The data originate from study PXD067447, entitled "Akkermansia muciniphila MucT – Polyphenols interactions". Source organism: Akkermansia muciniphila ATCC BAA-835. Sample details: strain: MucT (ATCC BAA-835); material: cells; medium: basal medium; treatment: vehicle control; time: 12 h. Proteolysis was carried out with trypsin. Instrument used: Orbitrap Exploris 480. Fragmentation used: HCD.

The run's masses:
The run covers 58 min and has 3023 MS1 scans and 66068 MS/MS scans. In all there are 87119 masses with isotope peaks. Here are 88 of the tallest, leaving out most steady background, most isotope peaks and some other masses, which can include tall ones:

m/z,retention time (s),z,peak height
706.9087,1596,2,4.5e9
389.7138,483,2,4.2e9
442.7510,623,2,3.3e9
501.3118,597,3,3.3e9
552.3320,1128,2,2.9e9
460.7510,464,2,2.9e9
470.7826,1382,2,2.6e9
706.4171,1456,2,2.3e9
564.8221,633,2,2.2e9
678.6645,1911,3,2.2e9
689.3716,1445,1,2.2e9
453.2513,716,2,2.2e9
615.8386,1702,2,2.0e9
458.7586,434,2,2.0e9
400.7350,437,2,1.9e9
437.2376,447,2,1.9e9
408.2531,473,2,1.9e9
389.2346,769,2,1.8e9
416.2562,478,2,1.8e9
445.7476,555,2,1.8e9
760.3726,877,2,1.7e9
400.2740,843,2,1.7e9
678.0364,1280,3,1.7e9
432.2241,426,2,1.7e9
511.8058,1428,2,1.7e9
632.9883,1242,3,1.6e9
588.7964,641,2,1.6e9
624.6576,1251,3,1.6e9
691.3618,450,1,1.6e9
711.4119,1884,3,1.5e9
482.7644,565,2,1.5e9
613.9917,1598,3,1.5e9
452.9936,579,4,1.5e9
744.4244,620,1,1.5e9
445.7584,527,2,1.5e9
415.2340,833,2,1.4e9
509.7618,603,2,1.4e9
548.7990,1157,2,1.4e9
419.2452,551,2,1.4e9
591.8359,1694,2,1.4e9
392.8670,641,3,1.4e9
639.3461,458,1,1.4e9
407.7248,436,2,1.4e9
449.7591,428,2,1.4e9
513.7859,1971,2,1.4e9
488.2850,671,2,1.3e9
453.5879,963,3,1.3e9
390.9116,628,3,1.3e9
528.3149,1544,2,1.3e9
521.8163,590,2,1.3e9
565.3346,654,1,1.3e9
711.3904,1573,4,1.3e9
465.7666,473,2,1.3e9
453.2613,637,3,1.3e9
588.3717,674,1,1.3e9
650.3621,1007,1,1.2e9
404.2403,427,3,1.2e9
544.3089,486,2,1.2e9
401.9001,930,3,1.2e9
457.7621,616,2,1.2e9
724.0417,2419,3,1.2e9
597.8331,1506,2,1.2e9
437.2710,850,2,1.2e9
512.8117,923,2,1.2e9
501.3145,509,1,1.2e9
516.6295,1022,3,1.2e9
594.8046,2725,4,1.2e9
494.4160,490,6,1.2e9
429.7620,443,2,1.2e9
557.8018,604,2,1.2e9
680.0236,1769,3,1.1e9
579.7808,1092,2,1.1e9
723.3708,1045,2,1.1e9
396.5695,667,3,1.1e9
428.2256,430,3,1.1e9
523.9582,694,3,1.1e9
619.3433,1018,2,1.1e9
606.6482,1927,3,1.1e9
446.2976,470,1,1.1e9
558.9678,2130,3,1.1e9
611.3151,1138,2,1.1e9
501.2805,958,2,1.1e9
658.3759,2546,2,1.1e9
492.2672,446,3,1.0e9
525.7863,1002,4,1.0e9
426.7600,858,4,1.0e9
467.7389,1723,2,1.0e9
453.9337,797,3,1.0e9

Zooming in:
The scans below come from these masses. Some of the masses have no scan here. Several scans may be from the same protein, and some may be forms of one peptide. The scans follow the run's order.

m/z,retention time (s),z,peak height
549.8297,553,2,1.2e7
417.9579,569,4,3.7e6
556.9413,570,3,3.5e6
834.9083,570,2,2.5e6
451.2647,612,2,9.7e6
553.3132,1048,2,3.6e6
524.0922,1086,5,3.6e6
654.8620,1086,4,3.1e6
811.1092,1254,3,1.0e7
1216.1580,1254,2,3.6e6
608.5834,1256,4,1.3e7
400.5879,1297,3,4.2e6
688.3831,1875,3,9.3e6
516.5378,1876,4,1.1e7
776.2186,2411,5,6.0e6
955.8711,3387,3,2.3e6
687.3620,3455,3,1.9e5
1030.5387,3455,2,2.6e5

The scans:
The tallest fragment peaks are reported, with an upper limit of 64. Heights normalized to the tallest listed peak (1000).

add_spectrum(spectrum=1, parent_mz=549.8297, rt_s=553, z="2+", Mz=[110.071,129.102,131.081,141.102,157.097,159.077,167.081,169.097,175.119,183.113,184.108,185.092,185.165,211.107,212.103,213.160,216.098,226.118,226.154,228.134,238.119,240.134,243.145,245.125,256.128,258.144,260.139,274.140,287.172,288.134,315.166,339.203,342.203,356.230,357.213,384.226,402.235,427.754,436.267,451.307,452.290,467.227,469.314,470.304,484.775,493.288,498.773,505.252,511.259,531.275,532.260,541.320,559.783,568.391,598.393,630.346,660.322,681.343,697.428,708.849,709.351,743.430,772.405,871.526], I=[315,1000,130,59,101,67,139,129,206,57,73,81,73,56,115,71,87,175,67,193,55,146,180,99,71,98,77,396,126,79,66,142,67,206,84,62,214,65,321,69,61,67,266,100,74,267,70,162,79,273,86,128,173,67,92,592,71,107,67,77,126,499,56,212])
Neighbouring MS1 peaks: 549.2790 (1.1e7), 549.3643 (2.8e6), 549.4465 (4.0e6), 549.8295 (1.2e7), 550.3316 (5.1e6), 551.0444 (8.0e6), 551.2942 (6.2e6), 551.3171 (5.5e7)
Labelled peaks: y_3 +PAS at 274.14; y_4 +K at 402.24; y_5 +E at 531.28; y_6 +V at 630.35; y_7 +I at 743.43; y_8 +K at 871.53; y_8^2+ at 436.27; y_9^2+ +N at 493.29; b_2 +IN at 228.13; b_3 +K at 356.23; b_4 +I at 469.31; b_6 +VE at 697.43; y_2-H2O at 159.08; y_3-H2O at 256.13; y_4-H2O at 384.23; y_8-NH3^2+ at 427.75; y_9-NH3^2+ at 484.78; b_2-NH3 at 211.11; b_3-NH3 at 339.20; b_4-H2O at 451.31; b_4-NH3 at 452.29; parent-NH3^2+ at 541.32; internal-PA-CO at 141.10; internal-PA at 169.10; internal-IV-CO at 185.17; internal-IV at 213.16; internal-KP at 226.15; internal-EK-H2O at 240.13; internal-NK at 243.15; internal-EK at 258.14; internal-IVE at 342.20; internal-VEK at 357.21
Putative peptide: INKIVEKPAS (very strong, 99%)

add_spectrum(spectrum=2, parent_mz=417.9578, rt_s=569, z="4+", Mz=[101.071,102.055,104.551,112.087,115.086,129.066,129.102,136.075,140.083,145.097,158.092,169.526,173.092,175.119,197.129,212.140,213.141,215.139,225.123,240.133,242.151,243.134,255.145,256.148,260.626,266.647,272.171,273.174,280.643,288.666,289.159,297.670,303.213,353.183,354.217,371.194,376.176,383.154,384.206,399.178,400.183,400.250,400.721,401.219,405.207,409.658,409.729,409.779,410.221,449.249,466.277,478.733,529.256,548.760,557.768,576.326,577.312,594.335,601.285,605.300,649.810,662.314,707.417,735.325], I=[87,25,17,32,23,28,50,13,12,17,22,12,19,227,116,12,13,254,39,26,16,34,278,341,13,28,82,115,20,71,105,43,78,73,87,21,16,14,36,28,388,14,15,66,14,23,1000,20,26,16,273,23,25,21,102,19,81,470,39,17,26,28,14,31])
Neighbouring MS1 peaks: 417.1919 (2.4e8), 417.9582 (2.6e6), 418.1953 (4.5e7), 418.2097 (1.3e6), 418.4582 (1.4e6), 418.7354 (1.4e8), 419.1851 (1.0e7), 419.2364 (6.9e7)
Labelled peaks: y_1 +R at 175.12; y_7^2+ at 478.73; y_8^2+ +T at 529.26; y_9^2+ +G at 557.77; y_10^2+ +S at 601.29; y_11^2+ +P at 649.81; y_1-NH3 at 158.09; y_9-H2O^2+ at 548.76; b_2-NH3 at 240.13; a_1 at 101.07; immonium R-NH3 at 112.09; immonium Y at 136.08
Putative peptide: QKNPSGTYRPSYDR (strong, 90%)

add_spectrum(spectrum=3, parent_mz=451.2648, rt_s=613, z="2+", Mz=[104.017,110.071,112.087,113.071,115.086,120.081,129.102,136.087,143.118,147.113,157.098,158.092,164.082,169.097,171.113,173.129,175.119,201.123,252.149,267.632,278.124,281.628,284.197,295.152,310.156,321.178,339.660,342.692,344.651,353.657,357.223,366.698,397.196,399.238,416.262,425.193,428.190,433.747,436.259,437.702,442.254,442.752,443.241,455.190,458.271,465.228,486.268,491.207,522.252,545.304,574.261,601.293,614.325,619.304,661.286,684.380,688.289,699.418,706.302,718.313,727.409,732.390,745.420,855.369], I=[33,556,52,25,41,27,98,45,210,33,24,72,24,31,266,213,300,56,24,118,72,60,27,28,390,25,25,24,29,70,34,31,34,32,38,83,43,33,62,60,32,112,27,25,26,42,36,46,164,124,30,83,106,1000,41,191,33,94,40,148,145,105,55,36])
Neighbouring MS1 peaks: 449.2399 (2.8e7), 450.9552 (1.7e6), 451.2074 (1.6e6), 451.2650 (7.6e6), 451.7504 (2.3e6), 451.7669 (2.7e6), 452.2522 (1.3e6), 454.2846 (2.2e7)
Labelled peaks: y_1 +R at 175.12; y_3 +QL at 416.26; y_4 +E at 545.30; b_2 +SL at 201.12; b_3 +R at 357.22; b_4 +E at 486.27; b_5 +Q at 614.33; b_6 +L at 727.41; y_1-NH3 at 158.09; y_3-NH3 at 399.24; y_5-NH3 at 684.38; y_5-NH3^2+ at 342.69; a_2 at 173.13; a_4 at 458.27; a_6 at 699.42; parent-NH3^2+ at 442.75; immonium R-NH3 at 112.09
Putative peptide: SLREQLR (strong, 95%)

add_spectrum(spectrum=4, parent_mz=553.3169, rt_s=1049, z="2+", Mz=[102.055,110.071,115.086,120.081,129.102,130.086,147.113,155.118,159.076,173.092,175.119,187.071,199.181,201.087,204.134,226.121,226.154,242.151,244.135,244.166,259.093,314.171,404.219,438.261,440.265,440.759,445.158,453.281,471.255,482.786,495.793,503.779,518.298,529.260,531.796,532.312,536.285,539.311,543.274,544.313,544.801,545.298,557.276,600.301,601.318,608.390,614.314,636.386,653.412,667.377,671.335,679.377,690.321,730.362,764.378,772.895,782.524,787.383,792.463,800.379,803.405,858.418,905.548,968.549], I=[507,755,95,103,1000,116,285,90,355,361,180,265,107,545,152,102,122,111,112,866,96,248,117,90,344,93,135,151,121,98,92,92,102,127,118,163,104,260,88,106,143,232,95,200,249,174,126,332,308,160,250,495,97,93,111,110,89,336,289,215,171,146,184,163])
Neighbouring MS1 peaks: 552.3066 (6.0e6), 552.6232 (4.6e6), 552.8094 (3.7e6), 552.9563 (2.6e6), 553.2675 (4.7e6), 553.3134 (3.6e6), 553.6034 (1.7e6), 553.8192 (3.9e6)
Labelled peaks: y_1 +K at 147.11; y_3 +QE at 404.22; y_4 +K at 532.31; y_5 +F at 679.38; y_6 +I at 792.46; y_7 +L at 905.55; y_7^2+ at 453.28; b_2 +AE at 201.09; b_3 +L at 314.17; y_1-H2O at 129.10; y_1-NH3 at 130.09; b_8-H2O^2+ at 471.26; a_2 at 173.09; parent-H2O^2+ at 544.31; parent-NH3^2+ at 544.80; immonium E at 102.06; immonium F at 120.08
Putative peptide: AELIFKQEK (very strong, 99%)
Another precursor seems to contribute: DADKVAAEAGEEEVPK/3 at m/z 553.27, with b_2 at 187.07; y_2 at 244.17; b_5 at 529.26; b_6 at 600.30; y_5 at 601.32; b_7 at 671.34; y_6 at 730.36; y_7 at 787.38; b_8 at 800.38; y_8 at 858.42

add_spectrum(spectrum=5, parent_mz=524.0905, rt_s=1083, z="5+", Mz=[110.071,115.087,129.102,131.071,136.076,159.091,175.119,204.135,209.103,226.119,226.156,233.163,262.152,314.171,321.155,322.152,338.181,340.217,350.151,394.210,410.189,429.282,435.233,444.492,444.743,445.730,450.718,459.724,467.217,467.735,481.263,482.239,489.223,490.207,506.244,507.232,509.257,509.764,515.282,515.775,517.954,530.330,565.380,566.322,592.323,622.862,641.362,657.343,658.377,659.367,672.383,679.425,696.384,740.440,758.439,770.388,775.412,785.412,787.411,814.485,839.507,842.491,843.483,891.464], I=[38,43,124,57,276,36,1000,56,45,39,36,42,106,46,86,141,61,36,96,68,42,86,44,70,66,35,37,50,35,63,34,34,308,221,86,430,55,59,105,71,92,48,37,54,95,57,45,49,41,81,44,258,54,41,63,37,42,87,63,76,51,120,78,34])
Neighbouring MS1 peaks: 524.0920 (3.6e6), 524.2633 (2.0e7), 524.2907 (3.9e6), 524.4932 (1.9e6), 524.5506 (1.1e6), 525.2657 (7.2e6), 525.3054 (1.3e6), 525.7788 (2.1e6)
Labelled peaks: y_2 +GK at 204.14; y_4 +PK at 429.28; y_5 +T at 530.33; y_6 +E at 659.37; y_7 +V at 758.44; y_14^2+ at 696.38; y_16^2+ +GT at 775.41; y_18^3+ +PQ at 592.32; b_5 at 565.38; b_6 +N at 679.43; b_6^2+ at 340.22; b_7 +Y at 842.49; b_15^2+ at 787.41; y_1-H2O at 129.10; y_6-H2O at 641.36; y_7-H2O at 740.44; y_8-H2O at 839.51; immonium H at 110.07; immonium Y at 136.08
Putative peptide: VLRPVNYPQGTPGHGSVVVETPKGK (strong, 90%)

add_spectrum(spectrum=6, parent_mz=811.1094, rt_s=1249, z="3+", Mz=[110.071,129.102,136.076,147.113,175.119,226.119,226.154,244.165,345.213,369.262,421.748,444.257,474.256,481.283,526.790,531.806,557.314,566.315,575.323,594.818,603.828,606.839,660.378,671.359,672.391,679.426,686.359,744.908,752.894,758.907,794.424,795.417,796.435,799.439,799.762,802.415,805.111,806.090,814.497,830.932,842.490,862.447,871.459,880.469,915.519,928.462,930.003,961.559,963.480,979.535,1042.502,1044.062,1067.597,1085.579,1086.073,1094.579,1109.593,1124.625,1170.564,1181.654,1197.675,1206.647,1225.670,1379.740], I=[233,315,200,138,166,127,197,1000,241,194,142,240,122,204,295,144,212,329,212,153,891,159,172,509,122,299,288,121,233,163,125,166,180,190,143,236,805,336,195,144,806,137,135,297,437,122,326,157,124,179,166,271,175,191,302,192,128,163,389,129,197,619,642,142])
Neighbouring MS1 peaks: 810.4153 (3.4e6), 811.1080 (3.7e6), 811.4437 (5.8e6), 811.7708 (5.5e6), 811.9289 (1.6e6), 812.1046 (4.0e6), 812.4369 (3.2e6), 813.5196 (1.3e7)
Relative to scan 5, the neutral mass is about 185.11 Da lighter. The peaks in common include that scan's b_6 and b_7. Moved by the same mass, divided by the ion's charge: that scan's y_4 to 244.17 (y_2 here), y_5 to 345.21 (y_3 here), y_6 to 474.26 (y_4 here), y_14^2+ to 603.83 (y_12^2+ here).
Labelled peaks: y_1 +K at 147.11; y_2 +P at 244.17; y_3 +T at 345.21; y_4 +E at 474.26; y_6 +VV at 672.39; y_9 +GSV at 915.52; y_10^2+ +H at 526.79; y_11 +G at 1109.59; y_12 +P at 1206.65; y_12^2+ at 603.83; y_16^2+ at 795.42; b_3 +VLR at 369.26; b_6 +PVN at 679.43; b_7 +Y at 842.49; b_7^2+ at 421.75; b_9 +PQ at 1067.60; b_10 +G at 1124.63; b_11 +T at 1225.67; b_13 +PG at 1379.74; b_14^2+ +H at 758.91; b_16^2+ +GS at 830.93; b_17^2+ +V at 880.47; b_18^2+ +V at 930.00; b_19^2+ +V at 979.54; b_20^2+ +E at 1044.06; b_21^2+ +T at 1094.58; y_1-H2O at 129.10; y_2-H2O at 226.15; y_12-H2O^2+ at 594.82; b_17-H2O^2+ at 871.46; b_21-H2O^2+ at 1085.58; b_21-NH3^2+ at 1086.07; a_7 at 814.50; a_11 at 1197.68; parent-H2O^3+ at 805.11; internal-PQ at 226.12; immonium H at 110.07; immonium Y at 136.08
Putative peptide: VLRPVNYPQGTPGHGSVVVETPK (very strong, 99%)
Another precursor seems to contribute: HIRLSSPGITSIGANNQGANPTAR/3 at m/z 811.43, with y_1 at 175.12; y_4 at 444.26; y_7 at 686.36; y_9 at 928.46; b_9 at 961.56; y_10 at 1042.50; y_12 at 1170.56

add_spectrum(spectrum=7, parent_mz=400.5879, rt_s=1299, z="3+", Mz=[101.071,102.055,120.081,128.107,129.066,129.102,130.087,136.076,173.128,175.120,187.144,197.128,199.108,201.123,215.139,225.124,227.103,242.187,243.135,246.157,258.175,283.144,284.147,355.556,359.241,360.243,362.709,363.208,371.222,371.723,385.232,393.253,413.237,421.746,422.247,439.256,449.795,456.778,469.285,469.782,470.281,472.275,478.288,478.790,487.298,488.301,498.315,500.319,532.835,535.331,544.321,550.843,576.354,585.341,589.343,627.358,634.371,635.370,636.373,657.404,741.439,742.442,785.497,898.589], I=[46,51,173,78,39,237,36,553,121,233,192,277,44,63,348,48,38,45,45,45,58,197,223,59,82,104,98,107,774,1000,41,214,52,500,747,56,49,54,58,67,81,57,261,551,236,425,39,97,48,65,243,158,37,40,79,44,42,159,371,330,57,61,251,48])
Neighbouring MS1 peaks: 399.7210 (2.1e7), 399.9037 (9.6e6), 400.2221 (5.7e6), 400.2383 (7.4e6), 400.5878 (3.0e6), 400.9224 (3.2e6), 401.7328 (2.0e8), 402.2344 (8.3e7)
Labelled peaks: y_1 +R at 175.12; y_4 +NVV at 487.30; y_5 +G at 544.32; y_6 +L at 657.40; y_7 +K at 785.50; y_7^2+ at 393.25; y_8 +I at 898.59; y_8^2+ at 449.80; y_9^2+ +T at 500.32; y_10^2+ +T at 550.84; b_2 +VT at 201.12; y_4-H2O at 469.29; a_2 at 173.13
Putative peptide: VTTIKLGNVVR (very strong, 99%)

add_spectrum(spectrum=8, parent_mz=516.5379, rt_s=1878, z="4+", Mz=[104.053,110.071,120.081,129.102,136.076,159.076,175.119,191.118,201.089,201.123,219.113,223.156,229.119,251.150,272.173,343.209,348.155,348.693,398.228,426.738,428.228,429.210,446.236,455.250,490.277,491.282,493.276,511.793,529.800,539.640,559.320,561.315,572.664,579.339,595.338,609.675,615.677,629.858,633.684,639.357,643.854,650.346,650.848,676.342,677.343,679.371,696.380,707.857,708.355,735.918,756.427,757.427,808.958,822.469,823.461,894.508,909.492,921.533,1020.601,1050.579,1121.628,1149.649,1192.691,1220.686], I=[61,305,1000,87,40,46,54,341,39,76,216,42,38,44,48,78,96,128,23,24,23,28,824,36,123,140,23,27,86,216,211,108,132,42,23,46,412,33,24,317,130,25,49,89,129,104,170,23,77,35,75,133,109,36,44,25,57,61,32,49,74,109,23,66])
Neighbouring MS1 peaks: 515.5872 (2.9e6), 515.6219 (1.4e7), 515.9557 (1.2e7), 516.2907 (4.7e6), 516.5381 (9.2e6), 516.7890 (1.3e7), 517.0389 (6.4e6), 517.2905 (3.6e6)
Labelled peaks: y_1 +R at 175.12; y_4 +PSS at 446.24; y_5 +I at 559.32; y_6 +H at 696.38; y_6^2+ at 348.69; y_7^2+ +V at 398.23; y_8^2+ +G at 426.74; y_9 +G at 909.49; y_9^2+ at 455.25; y_10^2+ +L at 511.79; y_15^2+ at 808.96; y_15^3+ at 539.64; y_16^3+ +V at 572.66; y_17^3+ +E at 615.68; y_18^3+ +A at 639.36; b_2 +FA at 219.11; b_3 +E at 348.16; y_4-H2O at 428.23; b_4-H2O at 429.21; a_2 at 191.12; internal-AE at 201.09; internal-EV-CO at 201.12; internal-HI-CO at 223.16; internal-EV at 229.12; internal-HI at 251.15; internal-PRPLM at 595.34; immonium M at 104.05; immonium H at 110.07; immonium F at 120.08
Putative peptide: FAEVPRPLMLGGVHIPSSR (very strong, 99%)
Another precursor seems to contribute: TGIKAGIDIDAFAPR/3 at m/z 515.62, with b_2 at 159.08; y_2 at 272.17; y_3 at 343.21; y_4 at 490.28; y_5 at 561.32; y_6 at 676.34; b_8 at 756.43

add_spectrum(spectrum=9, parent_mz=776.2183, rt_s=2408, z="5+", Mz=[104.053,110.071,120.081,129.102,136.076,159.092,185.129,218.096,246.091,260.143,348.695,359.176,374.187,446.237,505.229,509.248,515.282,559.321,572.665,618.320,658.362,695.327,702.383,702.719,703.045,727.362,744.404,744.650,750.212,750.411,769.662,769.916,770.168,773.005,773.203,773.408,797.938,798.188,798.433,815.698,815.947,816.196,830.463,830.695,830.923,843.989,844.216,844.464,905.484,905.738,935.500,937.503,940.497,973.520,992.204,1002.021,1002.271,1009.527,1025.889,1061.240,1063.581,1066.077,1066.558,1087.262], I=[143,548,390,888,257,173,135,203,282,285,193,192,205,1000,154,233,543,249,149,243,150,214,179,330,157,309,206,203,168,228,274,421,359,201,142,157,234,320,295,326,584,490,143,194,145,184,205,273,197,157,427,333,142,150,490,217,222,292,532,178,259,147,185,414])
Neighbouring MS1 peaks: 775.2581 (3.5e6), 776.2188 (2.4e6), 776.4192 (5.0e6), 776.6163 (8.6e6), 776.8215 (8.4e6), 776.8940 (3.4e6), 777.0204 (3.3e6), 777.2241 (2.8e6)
Against scan 8, this peptide measures about 1813.93 Da heavier. Shared peaks include that scan's y_4, y_5, y_6^2+ and y_16^3+.
Labelled peaks: y_4 at 446.24; y_5 +I at 559.32; y_6^2+ +H at 348.70; y_16^3+ at 572.67; y_25^3+ at 935.50; y_27^3+ +GI at 992.20; y_28^3+ +T at 1025.89; y_29^3+ +L at 1063.58; y_30^3+ +A at 1087.26; b_2 +MK at 260.14; b_3 +N at 374.19; b_4 +M at 505.23; b_29^3+ at 1061.24; internal-NMI at 359.18; immonium M at 104.05; immonium H at 110.07; immonium F at 120.08; immonium Y at 136.08
Putative peptide: MKNMIALTGIGYDIHRFAEVPRPLMLGGVHIPSSR (strong, 90%)

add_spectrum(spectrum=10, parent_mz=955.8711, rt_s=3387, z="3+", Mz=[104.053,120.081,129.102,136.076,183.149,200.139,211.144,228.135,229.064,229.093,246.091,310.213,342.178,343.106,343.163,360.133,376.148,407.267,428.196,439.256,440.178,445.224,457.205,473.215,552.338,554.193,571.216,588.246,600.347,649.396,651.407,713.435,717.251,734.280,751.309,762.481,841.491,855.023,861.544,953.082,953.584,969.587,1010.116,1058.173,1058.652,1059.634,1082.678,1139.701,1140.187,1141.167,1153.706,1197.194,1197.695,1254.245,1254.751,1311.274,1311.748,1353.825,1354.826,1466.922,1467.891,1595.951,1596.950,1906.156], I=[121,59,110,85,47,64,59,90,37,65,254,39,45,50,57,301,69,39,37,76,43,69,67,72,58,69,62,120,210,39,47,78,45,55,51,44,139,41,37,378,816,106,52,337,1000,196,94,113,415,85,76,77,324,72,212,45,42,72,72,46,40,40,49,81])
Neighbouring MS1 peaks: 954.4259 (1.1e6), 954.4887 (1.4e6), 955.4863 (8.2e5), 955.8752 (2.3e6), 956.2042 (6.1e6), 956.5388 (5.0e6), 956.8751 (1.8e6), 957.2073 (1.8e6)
Labelled peaks: y_6 at 600.35; y_7 +L at 713.44; y_8 +Q at 841.49; y_9 +K at 969.59; y_10 +L at 1082.68; y_11 +A at 1153.71; y_12 +T at 1254.75; y_13 +V at 1353.83; y_14 +L at 1466.92; y_15 +E at 1595.95; y_16^2+ +L at 855.02; y_18^2+ +PV at 953.08; y_22^2+ at 1197.19; b_2 +MN at 246.09; b_3 +N at 360.13; b_4 +L at 473.22; b_5 +D at 588.25; b_6 +Y at 751.31; b_2-NH3 at 229.06; b_3-NH3 at 343.11; b_5-NH3 at 571.22; b_6-NH3 at 734.28; a_4 at 445.22; internal-GIG at 228.14; internal-IPV at 310.21; internal-NNL at 342.18; internal-NLD at 343.16; internal-DYP at 376.15; internal-PIPV at 407.27; internal-PVLE at 439.26; internal-NNLD at 457.21; internal-PVLEL at 552.34; internal-PIPVLE at 649.40; internal-PVLELV at 651.41; immonium M at 104.05; immonium Y at 136.08; y_18^2+ iso1 at 953.58; y_13 iso1 at 1354.83; y_15 iso1 at 1596.95
Putative peptide: MNNLDYPIPVLELVTALKQLPGIGTR (very strong, 99%)

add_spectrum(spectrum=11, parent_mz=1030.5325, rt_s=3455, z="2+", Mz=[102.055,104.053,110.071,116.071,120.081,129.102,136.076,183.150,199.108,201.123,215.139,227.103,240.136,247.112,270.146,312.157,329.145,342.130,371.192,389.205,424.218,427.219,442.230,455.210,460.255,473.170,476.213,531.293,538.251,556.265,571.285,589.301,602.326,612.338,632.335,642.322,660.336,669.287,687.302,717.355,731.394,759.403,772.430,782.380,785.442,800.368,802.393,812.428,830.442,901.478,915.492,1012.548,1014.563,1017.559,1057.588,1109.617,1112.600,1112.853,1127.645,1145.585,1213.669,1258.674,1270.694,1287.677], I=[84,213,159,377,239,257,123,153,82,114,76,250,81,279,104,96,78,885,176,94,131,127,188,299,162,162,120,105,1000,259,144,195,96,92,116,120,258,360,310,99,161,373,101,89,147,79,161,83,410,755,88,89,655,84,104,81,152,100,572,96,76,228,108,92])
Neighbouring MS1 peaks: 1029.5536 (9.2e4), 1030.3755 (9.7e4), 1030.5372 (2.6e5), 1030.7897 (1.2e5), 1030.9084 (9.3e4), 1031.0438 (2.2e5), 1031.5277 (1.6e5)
Labelled peaks: y_1 +P at 116.07; y_2 +M at 247.11; b_4 at 371.19; b_5 +A at 442.23; b_6 +F at 589.30; b_7 +A at 660.34; b_8 +V at 759.40; b_9 +A at 830.44; b_10 +A at 901.48; b_11 +I at 1014.56; b_12 +L at 1127.65; y_6-H2O at 687.30; b_5-H2O at 424.22; b_6-H2O at 571.29; b_7-H2O at 642.32; b_9-H2O at 812.43; a_1 at 102.06; internal-PE-CO at 199.11; internal-LT at 215.14; internal-PE at 227.10; internal-PED at 342.13; internal-MPED at 473.17; internal-PEDLT at 556.27; immonium M at 104.05; immonium F at 120.08
Putative peptide: EGIAAFAVAAILMPEDLTMP (very strong, 99%)

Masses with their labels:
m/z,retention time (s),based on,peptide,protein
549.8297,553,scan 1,INKIVEKPAS,Metallophosphoesterase (B2ULC8)
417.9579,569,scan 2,QKNPSGTYRPSYDR,"Transcriptional regulator, MerR family (B2UN17)"
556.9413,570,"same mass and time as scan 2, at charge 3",QKNPSGTYRPSYDR,"Transcriptional regulator, MerR family (B2UN17)"
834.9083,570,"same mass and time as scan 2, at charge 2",QKNPSGTYRPSYDR,"Transcriptional regulator, MerR family (B2UN17)"
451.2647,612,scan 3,SLREQLR,"Transcriptional regulator, MerR family (B2UN17)"
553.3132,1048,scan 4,AELIFKQEK,"Transcriptional regulator, MerR family (B2UN17)"
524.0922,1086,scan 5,VLRPVNYPQGTPGHGSVVVETPKGK,Metallophosphoesterase (B2ULC8)
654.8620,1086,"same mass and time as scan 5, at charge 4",VLRPVNYPQGTPGHGSVVVETPKGK,Metallophosphoesterase (B2ULC8)
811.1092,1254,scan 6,VLRPVNYPQGTPGHGSVVVETPK,Metallophosphoesterase (B2ULC8)
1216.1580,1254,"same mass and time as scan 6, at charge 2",VLRPVNYPQGTPGHGSVVVETPK,Metallophosphoesterase (B2ULC8)
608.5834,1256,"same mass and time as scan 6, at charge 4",VLRPVNYPQGTPGHGSVVVETPK,Metallophosphoesterase (B2ULC8)
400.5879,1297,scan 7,VTTIKLGNVVR,Uncharacterized protein (B2UL42)
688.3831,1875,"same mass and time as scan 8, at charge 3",FAEVPRPLMLGGVHIPSSR,ispF
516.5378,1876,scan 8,FAEVPRPLMLGGVHIPSSR,ispF
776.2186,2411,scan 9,MKNMIALTGIGYDIHRFAEVPRPLMLGGVHIPSSR,ispF
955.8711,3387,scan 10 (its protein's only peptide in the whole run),MNNLDYPIPVLELVTALKQLPGIGTR,recR (rests on one peptide)
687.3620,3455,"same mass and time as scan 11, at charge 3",EGIAAFAVAAILMPEDLTMP,ispF
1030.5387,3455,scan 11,EGIAAFAVAAILMPEDLTMP,ispF

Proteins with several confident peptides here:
- Scans 1, 5 and 6: 3 peptides of Metallophosphoesterase (Amuc_0072, B2ULC8). These scans cover residues 86-110 and 258-267 of its 267 residues.
- Scans 2, 3 and 4: 3 peptides of Transcriptional regulator, MerR family (Amuc_1810, B2UN17). These scans cover residues 4-17 and 101-116 of its 161 residues.
- Scans 8, 9 and 11: 3 peptides of 2-C-methyl-D-erythritol 2,4-cyclodiphosphate synthase (ispF, B2URI3). These scans cover residues 1-35 and 150-169 of its 169 residues.